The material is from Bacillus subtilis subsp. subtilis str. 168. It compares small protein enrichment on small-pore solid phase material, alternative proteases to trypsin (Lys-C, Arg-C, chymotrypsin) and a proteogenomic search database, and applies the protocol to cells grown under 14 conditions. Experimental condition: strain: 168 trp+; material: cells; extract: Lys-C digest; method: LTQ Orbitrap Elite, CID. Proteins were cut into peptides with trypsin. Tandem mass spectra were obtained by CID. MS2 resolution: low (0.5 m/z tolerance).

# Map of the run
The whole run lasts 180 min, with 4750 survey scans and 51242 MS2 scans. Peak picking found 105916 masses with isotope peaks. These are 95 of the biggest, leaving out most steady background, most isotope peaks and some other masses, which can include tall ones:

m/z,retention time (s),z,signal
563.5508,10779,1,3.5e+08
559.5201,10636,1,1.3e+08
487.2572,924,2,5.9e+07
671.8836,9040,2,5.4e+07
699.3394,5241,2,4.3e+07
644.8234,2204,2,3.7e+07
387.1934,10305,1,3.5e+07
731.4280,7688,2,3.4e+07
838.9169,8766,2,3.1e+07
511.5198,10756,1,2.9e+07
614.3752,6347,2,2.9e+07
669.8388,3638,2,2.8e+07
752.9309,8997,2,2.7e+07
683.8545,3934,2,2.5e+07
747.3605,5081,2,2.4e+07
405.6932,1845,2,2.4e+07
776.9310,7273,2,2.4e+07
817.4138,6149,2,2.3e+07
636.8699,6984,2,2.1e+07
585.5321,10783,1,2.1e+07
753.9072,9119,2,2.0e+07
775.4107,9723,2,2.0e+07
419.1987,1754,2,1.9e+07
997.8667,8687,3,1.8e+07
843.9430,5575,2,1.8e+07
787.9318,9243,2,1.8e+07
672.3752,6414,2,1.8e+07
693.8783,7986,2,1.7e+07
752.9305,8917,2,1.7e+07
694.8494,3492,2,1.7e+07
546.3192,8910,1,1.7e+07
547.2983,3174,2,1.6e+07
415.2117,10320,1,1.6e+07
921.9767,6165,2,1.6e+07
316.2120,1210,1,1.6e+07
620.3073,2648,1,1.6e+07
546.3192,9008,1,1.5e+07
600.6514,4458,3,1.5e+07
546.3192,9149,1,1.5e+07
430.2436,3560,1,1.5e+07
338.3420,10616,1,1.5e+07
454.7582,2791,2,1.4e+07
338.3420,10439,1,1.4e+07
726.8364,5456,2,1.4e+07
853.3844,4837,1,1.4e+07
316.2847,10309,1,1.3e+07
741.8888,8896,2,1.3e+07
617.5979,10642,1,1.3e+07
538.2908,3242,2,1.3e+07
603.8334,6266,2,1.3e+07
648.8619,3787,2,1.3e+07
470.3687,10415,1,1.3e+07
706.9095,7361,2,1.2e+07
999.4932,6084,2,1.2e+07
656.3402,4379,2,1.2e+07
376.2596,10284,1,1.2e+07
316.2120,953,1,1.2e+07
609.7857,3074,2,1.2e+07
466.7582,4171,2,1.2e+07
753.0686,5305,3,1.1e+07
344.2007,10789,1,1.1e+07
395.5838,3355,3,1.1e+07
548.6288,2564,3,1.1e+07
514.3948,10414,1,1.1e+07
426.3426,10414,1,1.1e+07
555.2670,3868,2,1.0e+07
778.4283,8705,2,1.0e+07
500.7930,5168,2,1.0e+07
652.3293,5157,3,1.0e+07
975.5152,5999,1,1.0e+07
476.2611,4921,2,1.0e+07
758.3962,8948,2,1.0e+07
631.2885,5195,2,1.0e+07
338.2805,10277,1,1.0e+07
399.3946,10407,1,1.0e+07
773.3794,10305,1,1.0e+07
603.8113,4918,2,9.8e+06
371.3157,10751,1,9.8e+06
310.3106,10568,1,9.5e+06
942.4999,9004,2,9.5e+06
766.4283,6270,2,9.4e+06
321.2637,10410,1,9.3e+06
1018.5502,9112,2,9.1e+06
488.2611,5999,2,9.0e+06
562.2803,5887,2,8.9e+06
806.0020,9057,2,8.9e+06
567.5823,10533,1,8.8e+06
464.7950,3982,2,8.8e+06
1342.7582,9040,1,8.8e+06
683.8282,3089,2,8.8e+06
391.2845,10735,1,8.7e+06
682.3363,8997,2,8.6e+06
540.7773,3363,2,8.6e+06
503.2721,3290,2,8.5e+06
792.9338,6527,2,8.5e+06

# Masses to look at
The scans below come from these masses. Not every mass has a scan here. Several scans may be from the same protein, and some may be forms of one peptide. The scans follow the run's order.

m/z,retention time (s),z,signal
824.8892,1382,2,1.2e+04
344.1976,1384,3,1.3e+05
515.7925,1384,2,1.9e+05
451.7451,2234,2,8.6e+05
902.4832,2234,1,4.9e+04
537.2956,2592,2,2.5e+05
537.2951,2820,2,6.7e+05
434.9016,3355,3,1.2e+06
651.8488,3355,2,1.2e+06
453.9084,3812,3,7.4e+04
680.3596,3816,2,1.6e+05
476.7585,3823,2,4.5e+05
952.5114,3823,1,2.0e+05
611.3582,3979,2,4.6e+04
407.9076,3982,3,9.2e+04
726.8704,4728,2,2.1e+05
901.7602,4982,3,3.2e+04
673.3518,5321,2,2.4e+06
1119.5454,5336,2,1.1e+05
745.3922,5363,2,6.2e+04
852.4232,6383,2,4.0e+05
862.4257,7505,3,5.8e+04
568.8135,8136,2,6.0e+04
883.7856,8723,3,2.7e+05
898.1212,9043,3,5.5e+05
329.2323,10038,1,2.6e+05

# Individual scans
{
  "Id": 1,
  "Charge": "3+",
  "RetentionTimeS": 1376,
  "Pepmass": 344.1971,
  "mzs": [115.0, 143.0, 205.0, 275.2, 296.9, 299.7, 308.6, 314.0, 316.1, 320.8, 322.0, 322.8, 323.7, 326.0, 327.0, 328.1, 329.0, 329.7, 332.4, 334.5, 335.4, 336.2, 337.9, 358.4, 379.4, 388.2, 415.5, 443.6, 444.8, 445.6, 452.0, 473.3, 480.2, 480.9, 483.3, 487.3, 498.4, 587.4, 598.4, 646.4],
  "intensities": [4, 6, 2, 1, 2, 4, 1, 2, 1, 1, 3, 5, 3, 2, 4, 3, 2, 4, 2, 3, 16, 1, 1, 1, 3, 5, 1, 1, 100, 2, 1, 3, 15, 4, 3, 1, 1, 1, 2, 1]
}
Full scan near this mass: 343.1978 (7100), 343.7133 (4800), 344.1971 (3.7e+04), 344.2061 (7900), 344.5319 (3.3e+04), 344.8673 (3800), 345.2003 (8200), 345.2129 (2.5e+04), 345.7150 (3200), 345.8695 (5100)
Hits: {"AAIELEEKK": "99%"}
Fragment assignments: 388.2 [y6++], 444.8 [y7++], 143.0 [b2+], 115.0 [a2+], 480.2 [y8++ or b5-H2O+]

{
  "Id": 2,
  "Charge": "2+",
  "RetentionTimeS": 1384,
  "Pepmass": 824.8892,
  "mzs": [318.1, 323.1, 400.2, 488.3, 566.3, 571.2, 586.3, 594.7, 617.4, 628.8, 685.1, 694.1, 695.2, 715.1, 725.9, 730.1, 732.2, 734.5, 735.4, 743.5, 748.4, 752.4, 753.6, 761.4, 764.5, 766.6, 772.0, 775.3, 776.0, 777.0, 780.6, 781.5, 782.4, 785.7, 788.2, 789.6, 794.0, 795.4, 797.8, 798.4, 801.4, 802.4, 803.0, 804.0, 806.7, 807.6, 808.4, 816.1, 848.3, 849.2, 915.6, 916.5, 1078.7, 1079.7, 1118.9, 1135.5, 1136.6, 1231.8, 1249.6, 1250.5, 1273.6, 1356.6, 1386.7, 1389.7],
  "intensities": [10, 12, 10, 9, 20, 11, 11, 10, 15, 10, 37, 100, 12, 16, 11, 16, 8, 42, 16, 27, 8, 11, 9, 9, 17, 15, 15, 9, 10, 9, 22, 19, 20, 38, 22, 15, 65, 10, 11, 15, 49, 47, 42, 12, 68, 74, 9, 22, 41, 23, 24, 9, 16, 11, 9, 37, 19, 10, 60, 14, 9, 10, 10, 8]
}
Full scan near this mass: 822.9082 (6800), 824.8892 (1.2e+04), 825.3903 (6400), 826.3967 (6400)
Hits: {"VYHNGYNPSENNIK": "99%"}
Fragment assignments: 488.3 [y4+], 617.4 [y5+], 801.4 [y7+], 915.6 [y8+], 1078.7 [y9+], 1135.5 [y10+], 1249.6 [y11+], 1386.7 [y12+], 694.1 [y12++], 775.3 [y13++], 400.2 [b3+], 571.2 [b5+], 734.5 [b6+], 848.3 [b7+], 1389.7 [b12+], 816.1 [precursor-H2O++], 735.4 [b6+ M+1], 849.2 [b7+ M+1], 916.5 [y8+ M+1], 1079.7 [y9+ M+1], 1136.6 [y10+ M+1], 1250.5 [y11+ M+1]

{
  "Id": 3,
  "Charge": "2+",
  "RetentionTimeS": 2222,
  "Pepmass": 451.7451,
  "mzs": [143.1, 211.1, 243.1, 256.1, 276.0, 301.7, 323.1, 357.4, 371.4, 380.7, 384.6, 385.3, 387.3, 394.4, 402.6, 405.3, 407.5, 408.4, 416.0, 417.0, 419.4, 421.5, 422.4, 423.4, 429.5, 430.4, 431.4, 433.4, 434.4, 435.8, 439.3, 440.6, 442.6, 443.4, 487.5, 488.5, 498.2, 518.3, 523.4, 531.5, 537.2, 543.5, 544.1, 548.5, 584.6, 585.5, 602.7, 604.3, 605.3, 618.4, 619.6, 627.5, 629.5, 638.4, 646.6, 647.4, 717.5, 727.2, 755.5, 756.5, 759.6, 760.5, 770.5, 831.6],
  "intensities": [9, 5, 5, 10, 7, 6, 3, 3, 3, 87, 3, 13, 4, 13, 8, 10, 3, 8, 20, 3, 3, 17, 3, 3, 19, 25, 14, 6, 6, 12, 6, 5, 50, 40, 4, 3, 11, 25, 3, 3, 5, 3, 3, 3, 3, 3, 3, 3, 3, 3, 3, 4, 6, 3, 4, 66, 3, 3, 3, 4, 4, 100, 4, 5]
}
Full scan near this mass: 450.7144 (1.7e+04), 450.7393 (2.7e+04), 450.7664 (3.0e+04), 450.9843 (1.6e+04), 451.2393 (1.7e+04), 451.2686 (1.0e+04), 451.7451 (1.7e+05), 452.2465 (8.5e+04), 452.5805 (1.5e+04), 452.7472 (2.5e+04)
Hits: {"AAIELEEK": "99%"}
Fragment assignments: 405.3 [y3+], 518.3 [y4+], 647.4 [y5+], 760.5 [y6+], 380.7 [y6++], 831.6 [y7+], 143.1 [b2+], 256.1 [b3+], 385.3 [b4+], 498.2 [b5+], 756.5 [b7+], 387.3 [y3-H2O+], 442.6 [precursor-H2O++]

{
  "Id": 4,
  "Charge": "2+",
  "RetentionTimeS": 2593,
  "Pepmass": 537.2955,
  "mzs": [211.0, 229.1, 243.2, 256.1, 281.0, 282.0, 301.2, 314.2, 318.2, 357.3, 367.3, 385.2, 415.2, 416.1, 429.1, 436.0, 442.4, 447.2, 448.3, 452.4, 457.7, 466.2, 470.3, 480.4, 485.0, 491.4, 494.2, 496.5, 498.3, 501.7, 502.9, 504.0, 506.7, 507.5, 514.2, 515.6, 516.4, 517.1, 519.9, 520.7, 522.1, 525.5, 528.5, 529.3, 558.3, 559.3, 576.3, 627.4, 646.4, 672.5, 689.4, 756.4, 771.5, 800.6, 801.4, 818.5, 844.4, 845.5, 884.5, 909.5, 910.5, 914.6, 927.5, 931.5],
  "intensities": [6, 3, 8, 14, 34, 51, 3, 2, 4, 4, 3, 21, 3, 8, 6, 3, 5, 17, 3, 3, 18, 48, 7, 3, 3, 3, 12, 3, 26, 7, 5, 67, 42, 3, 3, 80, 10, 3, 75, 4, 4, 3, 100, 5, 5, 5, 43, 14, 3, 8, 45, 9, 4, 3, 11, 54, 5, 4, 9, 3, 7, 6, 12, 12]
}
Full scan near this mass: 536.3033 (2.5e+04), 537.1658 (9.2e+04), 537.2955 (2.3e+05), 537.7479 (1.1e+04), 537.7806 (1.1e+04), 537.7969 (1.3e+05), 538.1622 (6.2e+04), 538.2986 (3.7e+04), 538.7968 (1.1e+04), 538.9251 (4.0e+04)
Against scan 3, this peptide measures about 171.10 Da heavier. Recurring here: scan 3's b3+, b4+, b5+ and b7+. Shifted by that mass, divided by the ion's charge: scan 3's y3+ to 576.3 (y4+ here), y4+ to 689.4 (y5+ here), y5+ to 818.5 (y6+ here), y6+ to 931.5 (y7+ here), y6++ to 466.2 (y7++ here).
Hits: {"AAIELEEK(carb)K": "90%"}
Fragment assignments: 318.2 [y2+], 447.2 [y3+], 576.3 [y4+], 689.4 [y5+], 818.5 [y6+], 931.5 [y7+], 466.2 [y7++], 256.1 [b3+], 385.2 [b4+], 498.3 [b5+], 627.4 [b6+], 756.4 [b7+], 927.5 [b8+], 301.2 [y2-NH3+], 558.3 [y4-H2O+], 559.3 [y4-NH3+], 801.4 [y6-NH3+], 914.6 [y7-NH3+], 480.4 [b5-H2O+], 909.5 [b8-H2O+], 910.5 [b8-NH3+], 357.3 [a4+], 528.5 [precursor-H2O++], 448.3 [y3+ M+1]

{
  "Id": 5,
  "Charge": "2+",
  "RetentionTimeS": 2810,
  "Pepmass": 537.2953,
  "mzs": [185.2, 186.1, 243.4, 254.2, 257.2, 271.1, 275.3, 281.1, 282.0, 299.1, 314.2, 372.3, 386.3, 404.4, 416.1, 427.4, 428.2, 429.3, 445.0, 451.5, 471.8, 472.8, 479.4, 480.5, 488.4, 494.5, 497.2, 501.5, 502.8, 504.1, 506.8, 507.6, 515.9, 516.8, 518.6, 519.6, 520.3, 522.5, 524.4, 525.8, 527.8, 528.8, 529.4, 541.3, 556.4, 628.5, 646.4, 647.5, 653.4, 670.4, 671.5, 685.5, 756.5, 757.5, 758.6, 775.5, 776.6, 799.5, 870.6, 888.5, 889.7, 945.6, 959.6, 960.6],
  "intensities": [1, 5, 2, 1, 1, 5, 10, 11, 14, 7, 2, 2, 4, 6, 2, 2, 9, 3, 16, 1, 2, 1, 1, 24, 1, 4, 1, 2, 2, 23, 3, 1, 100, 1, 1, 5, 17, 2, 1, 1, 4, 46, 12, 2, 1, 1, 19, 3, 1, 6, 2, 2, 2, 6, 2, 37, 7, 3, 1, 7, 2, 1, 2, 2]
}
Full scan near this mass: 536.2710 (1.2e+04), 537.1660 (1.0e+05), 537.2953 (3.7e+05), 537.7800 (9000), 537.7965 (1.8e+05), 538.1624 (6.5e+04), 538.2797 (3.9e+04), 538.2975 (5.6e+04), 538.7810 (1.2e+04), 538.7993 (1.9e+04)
Hits: {"(carb)-AAIELEEKK": "85%"}
Fragment assignments: 275.3 [y2+], 404.4 [y3+], 646.4 [y5+], 775.5 [y6+], 888.5 [y7+], 445.0 [y7++], 959.6 [y8+], 480.5 [y8++], 186.1 [b2+], 299.1 [b3+], 428.2 [b4+], 541.3 [b5+], 670.4 [b6+], 799.5 [b7+], 386.3 [y3-H2O+], 757.5 [y6-H2O+], 281.1 [b3-H2O+], 528.8 [precursor-H2O++], 429.3 [b4+ M+1], 647.5 [y5+ M+1], 671.5 [b6+ M+1], 758.6 [y6-H2O+ M+1], 776.6 [y6+ M+1], 889.7 [y7+ M+1], 960.6 [y8+ M+1]

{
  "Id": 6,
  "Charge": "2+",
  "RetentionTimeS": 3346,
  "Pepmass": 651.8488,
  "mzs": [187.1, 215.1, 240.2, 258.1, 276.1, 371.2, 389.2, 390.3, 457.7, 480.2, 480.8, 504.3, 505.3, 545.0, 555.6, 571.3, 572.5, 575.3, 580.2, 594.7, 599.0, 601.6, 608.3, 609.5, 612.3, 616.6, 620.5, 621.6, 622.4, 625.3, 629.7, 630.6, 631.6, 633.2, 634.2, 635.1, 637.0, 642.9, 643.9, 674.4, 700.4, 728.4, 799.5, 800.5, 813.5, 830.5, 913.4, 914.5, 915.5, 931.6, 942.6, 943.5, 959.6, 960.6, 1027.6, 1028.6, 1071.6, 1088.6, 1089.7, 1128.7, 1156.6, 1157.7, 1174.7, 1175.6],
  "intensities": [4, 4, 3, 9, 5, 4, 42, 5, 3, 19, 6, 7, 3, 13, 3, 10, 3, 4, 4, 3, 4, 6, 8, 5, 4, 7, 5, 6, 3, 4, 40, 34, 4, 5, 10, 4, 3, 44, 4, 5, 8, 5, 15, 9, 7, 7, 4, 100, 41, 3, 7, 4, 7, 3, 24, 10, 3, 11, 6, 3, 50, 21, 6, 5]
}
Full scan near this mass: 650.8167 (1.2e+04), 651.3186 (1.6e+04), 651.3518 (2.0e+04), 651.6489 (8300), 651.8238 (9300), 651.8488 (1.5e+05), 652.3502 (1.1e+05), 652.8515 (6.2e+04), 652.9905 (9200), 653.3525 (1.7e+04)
Hits: {"TLEERVADLEK": "99%"}
Fragment assignments: 276.1 [y2+], 389.2 [y3+], 504.3 [y4+], 575.3 [y5+], 674.4 [y6+], 830.5 [y7+], 959.6 [y8+], 480.2 [y8++], 1088.6 [y9+], 545.0 [y9++], 215.1 [b2+], 728.4 [b6+], 799.5 [b7+], 914.5 [b8+], 1027.6 [b9+], 1156.6 [b10+], 258.1 [y2-H2O+], 813.5 [y7-NH3+], 942.6 [y8-NH3+], 1071.6 [y9-NH3+], 612.3 [b5-NH3+], 700.4 [a6+], 642.9 [precursor-H2O++], 390.3 [y3+ M+1], 505.3 [y4+ M+1], 800.5 [b7+ M+1], 915.5 [b8+ M+1], 943.5 [y8-NH3+ M+1], 960.6 [y8+ M+1], 1028.6 [b9+ M+1], 1089.7 [y9+ M+1], 1157.7 [b10+ M+1]

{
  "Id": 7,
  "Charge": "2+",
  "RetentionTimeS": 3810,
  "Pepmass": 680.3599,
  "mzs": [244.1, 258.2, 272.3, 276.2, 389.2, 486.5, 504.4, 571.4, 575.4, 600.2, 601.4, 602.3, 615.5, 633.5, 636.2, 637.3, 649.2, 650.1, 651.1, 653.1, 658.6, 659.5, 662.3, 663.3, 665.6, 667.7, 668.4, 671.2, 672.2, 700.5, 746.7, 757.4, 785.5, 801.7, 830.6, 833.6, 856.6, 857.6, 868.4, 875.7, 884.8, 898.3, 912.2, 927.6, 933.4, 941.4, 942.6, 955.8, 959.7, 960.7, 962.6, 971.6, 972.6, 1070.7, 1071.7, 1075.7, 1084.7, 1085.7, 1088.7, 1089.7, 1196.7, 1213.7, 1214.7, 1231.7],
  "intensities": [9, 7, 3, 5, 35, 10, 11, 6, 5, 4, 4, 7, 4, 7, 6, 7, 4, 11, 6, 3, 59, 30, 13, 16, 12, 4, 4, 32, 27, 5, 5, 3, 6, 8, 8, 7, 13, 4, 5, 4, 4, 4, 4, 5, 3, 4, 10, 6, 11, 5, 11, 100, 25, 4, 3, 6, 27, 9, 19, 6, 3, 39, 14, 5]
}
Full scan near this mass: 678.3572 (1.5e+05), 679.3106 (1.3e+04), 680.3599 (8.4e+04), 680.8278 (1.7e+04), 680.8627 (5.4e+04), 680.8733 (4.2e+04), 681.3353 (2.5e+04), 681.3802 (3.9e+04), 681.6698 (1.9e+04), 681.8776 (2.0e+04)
Compared with scan 6, the neutral mass is about 57.02 Da heavier. Recurring here: that scan's y2+, y3+, y4+, y5+, y7+, y8+ and y9+. Moved by the same mass: scan 6's b2+ to 272.3, b6+ to 785.5, b7+ to 856.6, b8+ to 971.6, b9+ to 1084.7.
Hits: {"(cam)-TLEERVADLEK": "85%"}
Fragment assignments: 276.2 [y2+], 389.2 [y3+], 504.4 [y4+], 575.4 [y5+], 830.6 [y7+], 959.7 [y8+], 1088.7 [y9+], 601.4 [y10++], 272.3 [b2+], 785.5 [b6+], 856.6 [b7+], 971.6 [b8+], 1084.7 [b9+], 1213.7 [b10+], 258.2 [y2-H2O+], 942.6 [y8-NH3+], 668.4 [b5-H2O+], 1196.7 [b10-NH3+], 244.1 [a2+], 486.5 [b8++ or y4-H2O+], 671.2 [precursor-H2O++], 857.6 [b7+ M+1], 960.7 [y8+ M+1], 972.6 [b8+ M+1], 1085.7 [b9+ M+1], 1089.7 [y9+ M+1], 1214.7 [b10+ M+1]

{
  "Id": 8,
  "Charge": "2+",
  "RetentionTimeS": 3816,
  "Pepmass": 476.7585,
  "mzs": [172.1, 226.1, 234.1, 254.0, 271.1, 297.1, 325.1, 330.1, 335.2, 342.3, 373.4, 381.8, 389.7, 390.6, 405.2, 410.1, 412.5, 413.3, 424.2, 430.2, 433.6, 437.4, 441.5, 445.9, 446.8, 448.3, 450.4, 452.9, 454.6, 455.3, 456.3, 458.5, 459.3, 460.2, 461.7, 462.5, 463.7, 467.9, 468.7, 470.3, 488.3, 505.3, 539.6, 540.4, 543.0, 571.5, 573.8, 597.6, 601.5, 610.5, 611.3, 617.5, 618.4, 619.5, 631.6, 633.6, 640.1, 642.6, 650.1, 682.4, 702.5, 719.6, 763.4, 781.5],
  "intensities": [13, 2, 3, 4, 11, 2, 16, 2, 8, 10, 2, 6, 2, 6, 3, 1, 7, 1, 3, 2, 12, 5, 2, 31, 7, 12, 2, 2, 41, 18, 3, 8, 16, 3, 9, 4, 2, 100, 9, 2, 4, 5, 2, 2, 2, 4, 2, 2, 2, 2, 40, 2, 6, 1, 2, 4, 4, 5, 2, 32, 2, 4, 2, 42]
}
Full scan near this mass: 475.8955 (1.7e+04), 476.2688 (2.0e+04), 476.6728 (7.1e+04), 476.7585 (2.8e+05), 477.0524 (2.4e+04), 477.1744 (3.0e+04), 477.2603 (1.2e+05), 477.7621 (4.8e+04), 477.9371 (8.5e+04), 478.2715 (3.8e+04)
Hits: {"(carb)-QVAYLTSK": "85%"}
Fragment assignments: 234.1 [y2+], 335.2 [y3+], 448.3 [y4+], 611.3 [y5+], 682.4 [y6+], 781.5 [y7+], 172.1 [b1+], 271.1 [b2+], 342.3 [b3+], 505.3 [b4+], 618.4 [b5+], 763.4 [y7-H2O+], 325.1 [b3-NH3+], 488.3 [b4-NH3+], 702.5 [b6-NH3+], 467.9 [precursor-H2O++], 619.5 [b5+ M+1]

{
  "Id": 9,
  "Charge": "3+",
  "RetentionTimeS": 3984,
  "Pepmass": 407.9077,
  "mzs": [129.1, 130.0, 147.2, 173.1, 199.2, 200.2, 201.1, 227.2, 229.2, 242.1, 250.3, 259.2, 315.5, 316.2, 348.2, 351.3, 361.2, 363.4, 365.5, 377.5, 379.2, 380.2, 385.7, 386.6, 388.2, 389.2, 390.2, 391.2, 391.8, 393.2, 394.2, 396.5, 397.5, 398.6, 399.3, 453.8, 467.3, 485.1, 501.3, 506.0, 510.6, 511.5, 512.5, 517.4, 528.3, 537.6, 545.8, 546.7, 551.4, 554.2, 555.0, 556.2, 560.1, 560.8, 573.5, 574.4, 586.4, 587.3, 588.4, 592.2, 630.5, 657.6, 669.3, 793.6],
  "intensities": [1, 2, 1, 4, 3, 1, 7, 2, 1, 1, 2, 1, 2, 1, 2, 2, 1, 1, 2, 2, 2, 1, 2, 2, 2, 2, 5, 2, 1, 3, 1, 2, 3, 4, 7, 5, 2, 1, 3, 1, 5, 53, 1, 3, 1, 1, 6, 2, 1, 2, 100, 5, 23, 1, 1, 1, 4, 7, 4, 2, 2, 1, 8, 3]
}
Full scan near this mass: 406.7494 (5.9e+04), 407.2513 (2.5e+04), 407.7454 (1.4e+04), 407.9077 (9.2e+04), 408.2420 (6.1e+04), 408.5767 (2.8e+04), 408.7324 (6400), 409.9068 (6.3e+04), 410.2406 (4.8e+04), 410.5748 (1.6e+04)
Hits: {"LSDIYLELKK": "99%"}
Fragment assignments: 517.4 [y4+], 793.6 [y6+], 397.5 [y6++], 453.8 [y7++], 511.5 [y8++], 555.0 [y9++], 201.1 [b2+], 592.2 [b5+], 173.1 [a2+]

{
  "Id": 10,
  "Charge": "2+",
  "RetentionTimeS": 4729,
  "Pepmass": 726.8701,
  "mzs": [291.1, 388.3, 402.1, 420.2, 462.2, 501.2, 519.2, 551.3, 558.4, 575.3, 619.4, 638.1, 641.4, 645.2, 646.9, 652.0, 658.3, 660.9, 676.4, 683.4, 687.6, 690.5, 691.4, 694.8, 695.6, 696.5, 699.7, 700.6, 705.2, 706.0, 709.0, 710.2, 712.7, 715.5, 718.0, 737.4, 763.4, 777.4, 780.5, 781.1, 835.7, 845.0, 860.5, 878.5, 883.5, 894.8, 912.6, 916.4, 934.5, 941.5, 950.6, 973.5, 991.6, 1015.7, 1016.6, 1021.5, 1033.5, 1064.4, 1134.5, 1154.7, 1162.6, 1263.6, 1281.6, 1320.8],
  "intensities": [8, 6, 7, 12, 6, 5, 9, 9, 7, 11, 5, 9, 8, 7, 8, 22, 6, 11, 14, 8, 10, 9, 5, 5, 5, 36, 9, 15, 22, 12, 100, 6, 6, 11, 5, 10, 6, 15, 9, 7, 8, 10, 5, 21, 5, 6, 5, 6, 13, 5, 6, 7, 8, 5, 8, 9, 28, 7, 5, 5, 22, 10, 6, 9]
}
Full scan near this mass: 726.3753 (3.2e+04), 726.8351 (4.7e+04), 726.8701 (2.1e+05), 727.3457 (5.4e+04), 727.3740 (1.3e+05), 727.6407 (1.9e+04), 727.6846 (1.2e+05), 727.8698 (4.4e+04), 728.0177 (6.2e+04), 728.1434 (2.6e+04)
Hits: {"QVAYLTSK(carb)VEGTN": "90%"}
Fragment assignments: 291.1 [y3+], 420.2 [y4+], 519.2 [y5+], 690.5 [y6+], 777.4 [y7+], 878.5 [y8+], 991.6 [y9+], 1154.7 [y10+], 462.2 [b4+], 575.3 [b5+], 676.4 [b6+], 763.4 [b7+], 934.5 [b8+], 1033.5 [b9+], 1162.6 [b10+], 1320.8 [b12+], 660.9 [b12++], 402.1 [y4-H2O+], 501.2 [y5-H2O+], 860.5 [y8-H2O+], 973.5 [y9-H2O+], 558.4 [b5-NH3+], 658.3 [b6-H2O+], 916.4 [b8-H2O+], 1015.7 [b9-H2O+], 1016.6 [b9-NH3+], 718.0 [precursor-H2O++]

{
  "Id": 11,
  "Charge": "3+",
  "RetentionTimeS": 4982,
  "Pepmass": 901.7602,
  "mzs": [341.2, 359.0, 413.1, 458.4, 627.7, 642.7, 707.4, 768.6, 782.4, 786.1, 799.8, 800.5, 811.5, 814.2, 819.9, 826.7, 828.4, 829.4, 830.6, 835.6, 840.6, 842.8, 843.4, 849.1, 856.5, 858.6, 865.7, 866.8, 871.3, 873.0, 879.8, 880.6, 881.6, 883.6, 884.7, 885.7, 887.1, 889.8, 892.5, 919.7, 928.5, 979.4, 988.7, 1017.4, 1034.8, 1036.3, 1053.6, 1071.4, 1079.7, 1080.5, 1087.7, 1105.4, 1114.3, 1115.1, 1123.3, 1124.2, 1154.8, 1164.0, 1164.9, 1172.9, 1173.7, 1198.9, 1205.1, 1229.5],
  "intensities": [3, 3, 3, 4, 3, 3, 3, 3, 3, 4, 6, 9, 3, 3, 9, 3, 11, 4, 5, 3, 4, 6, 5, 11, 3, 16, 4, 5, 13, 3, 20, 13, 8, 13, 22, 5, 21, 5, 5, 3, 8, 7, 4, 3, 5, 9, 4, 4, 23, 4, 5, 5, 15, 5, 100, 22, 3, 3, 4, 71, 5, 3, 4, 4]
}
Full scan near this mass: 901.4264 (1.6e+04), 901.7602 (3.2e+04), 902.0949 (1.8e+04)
Hits: {"TGSIVSSNTSGISVQEMAEGRSDDFK isolated at M+1": "98%"}
Fragment assignments: 799.8 [y14++], 856.5 [y15++], 884.7 [y16++], 928.5 [y17++], 1036.3 [y19++], 1079.7 [y20++], 1123.3 [y21++], 1172.9 [y22++], 819.9 [y23+++], 849.1 [y24+++], 359.0 [b4+], 458.4 [b5+], 1205.1 [b24++], 341.2 [b4-H2O+], 1114.3 [y21-H2O++ or y21-NH3++]

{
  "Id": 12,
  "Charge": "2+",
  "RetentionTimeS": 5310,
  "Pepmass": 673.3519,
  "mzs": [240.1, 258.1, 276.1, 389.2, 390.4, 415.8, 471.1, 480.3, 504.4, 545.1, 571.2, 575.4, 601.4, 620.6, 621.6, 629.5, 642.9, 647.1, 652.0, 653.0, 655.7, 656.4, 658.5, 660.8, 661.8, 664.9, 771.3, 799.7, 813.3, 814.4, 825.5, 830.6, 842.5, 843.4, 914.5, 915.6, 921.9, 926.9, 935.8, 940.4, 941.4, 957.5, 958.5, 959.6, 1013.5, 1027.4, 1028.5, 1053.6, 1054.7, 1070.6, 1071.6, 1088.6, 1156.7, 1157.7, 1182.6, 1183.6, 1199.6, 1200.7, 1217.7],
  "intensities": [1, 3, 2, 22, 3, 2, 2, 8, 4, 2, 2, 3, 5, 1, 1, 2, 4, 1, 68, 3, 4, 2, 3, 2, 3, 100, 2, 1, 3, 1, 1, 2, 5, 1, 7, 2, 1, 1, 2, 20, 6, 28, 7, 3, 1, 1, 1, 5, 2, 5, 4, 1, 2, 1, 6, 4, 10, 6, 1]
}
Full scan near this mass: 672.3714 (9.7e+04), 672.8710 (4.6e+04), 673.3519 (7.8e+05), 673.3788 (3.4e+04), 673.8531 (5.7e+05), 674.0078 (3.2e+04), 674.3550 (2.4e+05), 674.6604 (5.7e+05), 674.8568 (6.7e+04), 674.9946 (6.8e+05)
Relative to scan 7, this peptide measures about 14.02 Da lighter. Recurring here: that scan's y2+, y3+, y4+, y5+, y7+ and y10++. Moved by the same mass: that scan's b6+ to 771.3, b7+ to 842.5, b8+ to 957.5, b10+ to 1199.6.
Hits: {"(carb)-TLEERVADLEK": "90%"}
Fragment assignments: 276.1 [y2+], 389.2 [y3+], 504.4 [y4+], 575.4 [y5+], 830.6 [y7+], 415.8 [y7++], 480.3 [y8++], 601.4 [y10++], 771.3 [b6+], 842.5 [b7+], 957.5 [b8+], 1199.6 [b10+], 940.4 [b8-NH3+], 1053.6 [b9-NH3+], 1182.6 [b10-NH3+], 390.4 [y3+ M+1], 843.4 [b7+ M+1], 958.5 [b8+ M+1], 1054.7 [b9-NH3+ M+1], 1200.7 [b10+ M+1]

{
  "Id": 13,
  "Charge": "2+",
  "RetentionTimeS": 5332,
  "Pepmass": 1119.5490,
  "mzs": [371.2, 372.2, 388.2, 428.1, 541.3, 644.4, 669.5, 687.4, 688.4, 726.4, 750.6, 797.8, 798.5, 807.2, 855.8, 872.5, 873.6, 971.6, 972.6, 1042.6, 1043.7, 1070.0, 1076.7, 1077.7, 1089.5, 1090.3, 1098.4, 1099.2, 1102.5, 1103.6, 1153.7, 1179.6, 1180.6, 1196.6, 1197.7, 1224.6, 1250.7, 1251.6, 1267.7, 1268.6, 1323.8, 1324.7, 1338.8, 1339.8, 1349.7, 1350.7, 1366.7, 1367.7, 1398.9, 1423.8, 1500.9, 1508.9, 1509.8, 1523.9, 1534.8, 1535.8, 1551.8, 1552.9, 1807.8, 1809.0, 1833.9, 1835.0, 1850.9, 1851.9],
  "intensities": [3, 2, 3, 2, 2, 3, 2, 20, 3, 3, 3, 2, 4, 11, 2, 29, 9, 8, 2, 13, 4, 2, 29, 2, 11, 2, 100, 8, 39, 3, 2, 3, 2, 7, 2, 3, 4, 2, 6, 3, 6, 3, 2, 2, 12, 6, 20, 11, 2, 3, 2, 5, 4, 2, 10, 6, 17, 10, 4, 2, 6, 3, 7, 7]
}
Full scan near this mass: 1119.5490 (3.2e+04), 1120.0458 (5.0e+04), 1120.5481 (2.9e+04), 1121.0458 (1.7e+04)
Hits: {"(carb)-GYC(cam)SDITRTVAVGQPSDQLK": "80%"}
Fragment assignments: 388.2 [y3+], 687.4 [y6+], 872.5 [y8+], 971.6 [y9+], 1042.6 [y10+], 1398.9 [y13+], 750.6 [y14++], 807.2 [y15++], 1196.6 [b10+], 1267.7 [b11+], 1366.7 [b12+], 1423.8 [b13+], 1551.8 [b14+], 1850.9 [b17+], 669.5 [y6-H2O+], 1179.6 [b10-NH3+], 1250.7 [b11-NH3+], 1349.7 [b12-NH3+], 1534.8 [b14-NH3+], 1833.9 [b17-NH3+], 1338.8 [a12+], 688.4 [y6+ M+1], 873.6 [y8+ M+1], 972.6 [y9+ M+1], 1043.7 [y10+ M+1], 1180.6 [b10-NH3+ M+1], 1197.7 [b10+ M+1], 1251.6 [b11-NH3+ M+1], 1268.6 [b11+ M+1], 1350.7 [b12-NH3+ M+1], 1367.7 [b12+ M+1], 1535.8 [b14-NH3+ M+1], 1552.9 [b14+ M+1], 1835.0 [b17-NH3+ M+1], 1851.9 [b17+ M+1]

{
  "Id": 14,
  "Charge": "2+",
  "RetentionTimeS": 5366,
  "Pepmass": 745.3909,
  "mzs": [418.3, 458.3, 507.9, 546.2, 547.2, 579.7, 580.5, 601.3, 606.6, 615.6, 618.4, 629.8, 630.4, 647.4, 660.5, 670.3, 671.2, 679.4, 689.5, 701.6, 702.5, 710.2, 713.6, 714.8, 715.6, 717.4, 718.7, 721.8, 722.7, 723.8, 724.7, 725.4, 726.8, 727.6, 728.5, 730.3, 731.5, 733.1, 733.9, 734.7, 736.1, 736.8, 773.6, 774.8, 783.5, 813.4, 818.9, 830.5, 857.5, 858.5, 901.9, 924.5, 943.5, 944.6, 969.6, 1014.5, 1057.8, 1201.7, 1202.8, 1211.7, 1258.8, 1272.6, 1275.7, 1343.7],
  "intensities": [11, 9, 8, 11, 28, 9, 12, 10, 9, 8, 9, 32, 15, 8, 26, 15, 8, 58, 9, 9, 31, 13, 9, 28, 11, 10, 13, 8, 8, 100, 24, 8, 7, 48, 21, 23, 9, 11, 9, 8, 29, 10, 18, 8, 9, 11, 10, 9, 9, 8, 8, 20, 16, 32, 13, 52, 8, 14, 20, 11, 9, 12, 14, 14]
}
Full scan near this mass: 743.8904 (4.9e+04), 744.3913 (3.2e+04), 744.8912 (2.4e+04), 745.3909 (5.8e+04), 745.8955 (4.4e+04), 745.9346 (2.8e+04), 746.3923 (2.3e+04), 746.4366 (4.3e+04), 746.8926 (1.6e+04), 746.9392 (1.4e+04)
Hits: {"SSEEIK(carb)ILEEAAK": "70%", "(carb)-SSEEIKILEEAAK": "5%"}
These differ only in where the modification sits.
Fragment assignments, taking the likeliest candidate: 418.3 [y4+], 547.2 [y5+], 660.5 [y6+], 773.6 [y7+], 944.6 [y8+], 546.2 [b5+], 717.4 [b6+], 830.5 [b7+], 943.5 [b8+], 1201.7 [b10+], 1272.6 [b11+], 1343.7 [b12+], 813.4 [b7-NH3+]

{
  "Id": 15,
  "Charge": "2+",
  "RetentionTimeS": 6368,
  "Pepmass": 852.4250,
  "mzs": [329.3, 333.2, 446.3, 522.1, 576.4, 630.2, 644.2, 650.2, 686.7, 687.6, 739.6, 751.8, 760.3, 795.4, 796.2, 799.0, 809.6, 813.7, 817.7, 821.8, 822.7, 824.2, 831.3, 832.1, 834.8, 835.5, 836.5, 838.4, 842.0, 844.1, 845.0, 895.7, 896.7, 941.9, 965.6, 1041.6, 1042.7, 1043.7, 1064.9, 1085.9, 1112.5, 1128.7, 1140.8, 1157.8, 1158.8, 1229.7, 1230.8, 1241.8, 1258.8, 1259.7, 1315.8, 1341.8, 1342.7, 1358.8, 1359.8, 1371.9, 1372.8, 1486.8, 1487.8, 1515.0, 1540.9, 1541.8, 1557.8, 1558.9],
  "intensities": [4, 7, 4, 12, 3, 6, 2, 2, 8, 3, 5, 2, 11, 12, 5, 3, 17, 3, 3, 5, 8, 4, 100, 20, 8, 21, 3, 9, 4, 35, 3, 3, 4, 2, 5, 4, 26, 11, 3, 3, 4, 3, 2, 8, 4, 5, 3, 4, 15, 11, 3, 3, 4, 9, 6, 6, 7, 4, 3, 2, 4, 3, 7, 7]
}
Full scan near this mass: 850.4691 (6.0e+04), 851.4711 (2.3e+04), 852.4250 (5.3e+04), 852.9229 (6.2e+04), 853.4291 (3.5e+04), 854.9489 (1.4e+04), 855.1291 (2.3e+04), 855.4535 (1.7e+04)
Hits: {"(carb)-AAFITDFRYTEQAK": "90%"}
Fragment assignments: 576.4 [y5+], 739.6 [y6+], 895.7 [y7+], 1042.7 [y8+], 522.1 [y8++], 1157.8 [y9+], 1258.8 [y10+], 1371.9 [y11+], 686.7 [y11++], 760.3 [y12++], 795.4 [y13++], 333.2 [b3+], 446.3 [b4+], 809.6 [b7+], 965.6 [b8+], 1128.7 [b9+], 1229.7 [b10+], 1358.8 [b11+], 1486.8 [b12+], 1557.8 [b13+], 329.3 [y3-NH3+], 1140.8 [y9-NH3+], 1241.8 [y10-NH3+], 1341.8 [b11-NH3+], 1540.9 [b13-NH3+], 1043.7 [y8+ M+1], 1158.8 [y9+ M+1], 1230.8 [b10+ M+1], 1259.7 [y10+ M+1], 1359.8 [b11+ M+1], 1372.8 [y11+ M+1], 1487.8 [b12+ M+1], 1541.8 [b13-NH3+ M+1], 1558.9 [b13+ M+1]

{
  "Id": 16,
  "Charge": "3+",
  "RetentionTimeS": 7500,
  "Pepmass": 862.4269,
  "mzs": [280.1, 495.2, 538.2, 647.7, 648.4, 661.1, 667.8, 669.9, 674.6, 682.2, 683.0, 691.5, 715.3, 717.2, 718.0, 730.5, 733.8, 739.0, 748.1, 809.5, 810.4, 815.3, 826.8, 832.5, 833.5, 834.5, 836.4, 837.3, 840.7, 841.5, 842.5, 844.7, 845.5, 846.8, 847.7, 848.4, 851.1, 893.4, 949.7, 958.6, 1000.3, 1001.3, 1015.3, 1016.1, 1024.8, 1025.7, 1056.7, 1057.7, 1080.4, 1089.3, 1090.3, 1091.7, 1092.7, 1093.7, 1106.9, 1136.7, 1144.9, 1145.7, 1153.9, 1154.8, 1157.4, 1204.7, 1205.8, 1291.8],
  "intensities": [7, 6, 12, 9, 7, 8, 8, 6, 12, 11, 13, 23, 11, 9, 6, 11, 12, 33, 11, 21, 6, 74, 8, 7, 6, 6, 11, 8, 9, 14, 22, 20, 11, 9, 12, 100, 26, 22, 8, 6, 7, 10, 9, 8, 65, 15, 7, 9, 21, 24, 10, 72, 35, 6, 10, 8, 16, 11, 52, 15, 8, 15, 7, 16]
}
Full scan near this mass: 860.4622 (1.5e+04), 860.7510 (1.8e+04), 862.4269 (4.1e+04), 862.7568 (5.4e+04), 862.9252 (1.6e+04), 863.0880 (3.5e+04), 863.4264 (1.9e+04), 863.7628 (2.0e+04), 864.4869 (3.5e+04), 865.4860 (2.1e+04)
Hits: {"(carb)-VHEEPMNYNHSLPFNFIVNLK": "70%"}
Fragment assignments: 847.7 [y7+], 1091.7 [y9+], 1204.7 [y10+], 1291.8 [y11+], 715.3 [y12++], 1024.8 [y17++], 1089.3 [y18++], 1153.9 [y19++], 815.3 [y20+++], 280.1 [b2+], 538.2 [b4+], 647.7 [b10++], 691.5 [b11++], 748.1 [b12++], 1000.3 [b16++], 1106.9 [b18++], 844.7 [y14-H2O++], 739.0 [b12-H2O++], 1092.7 [y9+ M+1], 1205.8 [y10+ M+1]

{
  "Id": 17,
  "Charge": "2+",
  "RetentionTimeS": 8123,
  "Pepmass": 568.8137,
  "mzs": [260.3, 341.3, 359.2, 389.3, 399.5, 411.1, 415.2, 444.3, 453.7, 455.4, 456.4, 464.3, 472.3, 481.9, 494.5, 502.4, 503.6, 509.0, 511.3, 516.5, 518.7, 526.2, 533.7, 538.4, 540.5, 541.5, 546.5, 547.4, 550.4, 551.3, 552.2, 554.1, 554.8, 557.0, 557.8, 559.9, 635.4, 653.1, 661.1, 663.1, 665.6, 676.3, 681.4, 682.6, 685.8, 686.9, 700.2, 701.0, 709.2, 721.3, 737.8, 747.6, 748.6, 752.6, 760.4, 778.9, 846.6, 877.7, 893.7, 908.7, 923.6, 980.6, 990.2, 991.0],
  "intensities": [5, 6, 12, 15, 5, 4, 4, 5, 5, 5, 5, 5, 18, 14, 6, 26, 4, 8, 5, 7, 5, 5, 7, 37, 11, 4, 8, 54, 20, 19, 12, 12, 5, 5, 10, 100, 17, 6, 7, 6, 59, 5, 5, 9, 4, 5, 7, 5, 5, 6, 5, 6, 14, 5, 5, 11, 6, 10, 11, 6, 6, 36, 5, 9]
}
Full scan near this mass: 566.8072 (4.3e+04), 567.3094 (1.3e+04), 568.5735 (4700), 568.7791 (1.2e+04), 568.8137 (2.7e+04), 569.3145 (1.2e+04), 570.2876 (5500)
Hits: {"(carb)-LSDIYLELK": "90%"}
Fragment assignments: 260.3 [y2+], 389.3 [y3+], 502.4 [y4+], 665.6 [y5+], 893.7 [y7+], 980.6 [y8+], 359.2 [b3+], 472.3 [b4+], 635.4 [b5+], 748.6 [b6+], 877.7 [b7+], 481.9 [y8-H2O++], 341.3 [b3-H2O+], 559.9 [precursor-H2O++]

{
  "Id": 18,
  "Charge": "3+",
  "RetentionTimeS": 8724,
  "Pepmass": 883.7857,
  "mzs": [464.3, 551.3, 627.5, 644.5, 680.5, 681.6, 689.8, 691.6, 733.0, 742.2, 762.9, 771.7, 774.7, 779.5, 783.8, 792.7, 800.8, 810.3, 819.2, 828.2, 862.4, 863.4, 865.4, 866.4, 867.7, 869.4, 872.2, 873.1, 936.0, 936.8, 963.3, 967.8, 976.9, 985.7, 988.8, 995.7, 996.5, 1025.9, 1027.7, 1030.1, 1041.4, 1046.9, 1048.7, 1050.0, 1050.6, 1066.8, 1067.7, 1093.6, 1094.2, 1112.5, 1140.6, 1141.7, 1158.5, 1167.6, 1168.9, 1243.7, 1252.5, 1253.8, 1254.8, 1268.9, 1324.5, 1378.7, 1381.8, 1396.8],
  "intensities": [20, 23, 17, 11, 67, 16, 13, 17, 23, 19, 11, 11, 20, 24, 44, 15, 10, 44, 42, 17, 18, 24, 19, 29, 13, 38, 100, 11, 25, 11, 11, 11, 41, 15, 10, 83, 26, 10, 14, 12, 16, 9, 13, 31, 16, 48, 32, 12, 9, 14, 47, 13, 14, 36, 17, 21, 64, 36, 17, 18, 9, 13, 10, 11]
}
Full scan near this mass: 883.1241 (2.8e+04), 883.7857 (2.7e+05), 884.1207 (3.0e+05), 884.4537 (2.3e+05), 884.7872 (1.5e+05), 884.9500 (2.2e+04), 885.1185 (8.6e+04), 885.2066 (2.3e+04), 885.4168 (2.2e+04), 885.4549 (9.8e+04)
Hits: {"GFEIIEHGGSLIQTTADTVESFGIK": "99%"}
Fragment assignments: 464.3 [y4+], 551.3 [y5+], 680.5 [y6+], 779.5 [y7+], 995.7 [y9+], 1066.8 [y10+], 1268.9 [y12+], 1396.8 [y13+], 1027.7 [b10+], 1140.6 [b11+], 1253.8 [b12+], 627.5 [b12++], 1381.8 [b13+], 691.6 [b13++], 742.2 [b14++], 792.7 [b15++], 828.2 [b16++], 936.0 [b18++], 985.7 [b19++], 1050.0 [b20++], 1252.5 [b24++], 1048.7 [y10-H2O+], 733.0 [b14-H2O++], 783.8 [b15-H2O++], 819.2 [b16-H2O++], 976.9 [b19-H2O++], 1167.6 [y11+ or b22++], 681.6 [y6+ M+1], 996.5 [y9+ M+1], 1067.7 [y10+ M+1], 1141.7 [b11+ M+1], 1254.8 [b12+ M+1]

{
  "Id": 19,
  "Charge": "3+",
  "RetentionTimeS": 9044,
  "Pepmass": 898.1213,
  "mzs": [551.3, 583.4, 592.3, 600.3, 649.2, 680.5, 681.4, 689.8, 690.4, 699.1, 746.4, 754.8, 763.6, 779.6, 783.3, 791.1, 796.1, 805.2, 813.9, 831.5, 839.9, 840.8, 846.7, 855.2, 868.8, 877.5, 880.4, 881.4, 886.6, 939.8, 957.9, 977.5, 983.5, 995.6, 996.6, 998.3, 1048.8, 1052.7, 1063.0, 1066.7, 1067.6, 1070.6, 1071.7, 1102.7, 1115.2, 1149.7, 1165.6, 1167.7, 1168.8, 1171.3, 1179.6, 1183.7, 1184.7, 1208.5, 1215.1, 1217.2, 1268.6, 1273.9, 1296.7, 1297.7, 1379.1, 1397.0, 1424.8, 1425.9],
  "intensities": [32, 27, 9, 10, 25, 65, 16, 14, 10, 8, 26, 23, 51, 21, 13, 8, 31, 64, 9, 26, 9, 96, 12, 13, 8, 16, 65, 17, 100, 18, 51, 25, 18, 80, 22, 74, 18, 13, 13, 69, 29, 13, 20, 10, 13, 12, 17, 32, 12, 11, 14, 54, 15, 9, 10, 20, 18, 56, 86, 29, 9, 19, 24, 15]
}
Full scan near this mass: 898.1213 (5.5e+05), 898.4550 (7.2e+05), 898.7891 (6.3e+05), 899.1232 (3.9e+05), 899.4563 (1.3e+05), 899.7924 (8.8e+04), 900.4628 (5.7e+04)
Hits: no reliable match

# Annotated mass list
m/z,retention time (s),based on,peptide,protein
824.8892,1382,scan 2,VYHNGYNPSENNIK,sunS
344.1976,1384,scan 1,AAIELEEKK,yorD
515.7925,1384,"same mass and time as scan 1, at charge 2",AAIELEEKK,yorD
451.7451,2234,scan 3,AAIELEEK,yorD
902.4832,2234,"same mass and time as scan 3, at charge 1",AAIELEEK,yorD
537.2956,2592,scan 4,AAIELEEK(carb)K,yorD
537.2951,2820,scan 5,(carb)-AAIELEEKK,yorD
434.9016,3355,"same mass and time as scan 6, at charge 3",TLEERVADLEK,yorD
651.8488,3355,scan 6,TLEERVADLEK,yorD
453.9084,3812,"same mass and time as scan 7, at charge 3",(cam)-TLEERVADLEK,yorD
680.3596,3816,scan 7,(cam)-TLEERVADLEK,yorD
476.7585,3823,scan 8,(carb)-QVAYLTSK,yorD
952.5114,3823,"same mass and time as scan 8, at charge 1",(carb)-QVAYLTSK,yorD
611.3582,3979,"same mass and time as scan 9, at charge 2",LSDIYLELKK,sunS
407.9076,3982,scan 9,LSDIYLELKK,sunS
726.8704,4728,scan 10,QVAYLTSK(carb)VEGTN,yorD
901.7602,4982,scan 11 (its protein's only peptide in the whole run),TGSIVSSNTSGISVQEMAEGRSDDFK isolated at M+1,fadN (rests on one peptide)
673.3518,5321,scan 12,(carb)-TLEERVADLEK,yorD
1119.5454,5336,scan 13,(carb)-GYC(cam)SDITRTVAVGQPSDQLK (uncertain),"yqhT, if the peptide is right"
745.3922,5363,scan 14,SSEEIK(carb)ILEEAAK (uncertain),"yqhT, if the peptide is right"
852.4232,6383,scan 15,(carb)-AAFITDFRYTEQAK,yqhT
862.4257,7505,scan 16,(carb)-VHEEPMNYNHSLPFNFIVNLK (uncertain),"sunS, if the peptide is right"
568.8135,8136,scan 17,(carb)-LSDIYLELK,sunS
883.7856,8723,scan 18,GFEIIEHGGSLIQTTADTVESFGIK,yqhT
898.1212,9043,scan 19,unknown,-
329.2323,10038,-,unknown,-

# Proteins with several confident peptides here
- Scans 1, 3, 4, 5, 6, 7, 8, 10 and 12: 5 peptides of SPbeta prophage-derived stress response protein SCP1 (yorD, P68575). These scans cover residues 66-74 and 81-104 of its 104 residues.
- Scans 2, 9 and 17: 3 peptides of SPbeta prophage-derived glycosyltransferase SunS (sunS, O31986). These scans cover residues 3-12 and 217-230 of its 422 residues. Scan 16 may belong here too.
- Scans 15 and 18: 2 peptides of Uncharacterized peptidase YqhT (yqhT, P54518). These scans cover residues 46-59 and 64-88 of its 353 residues. Scans 13 and 14 may belong here too.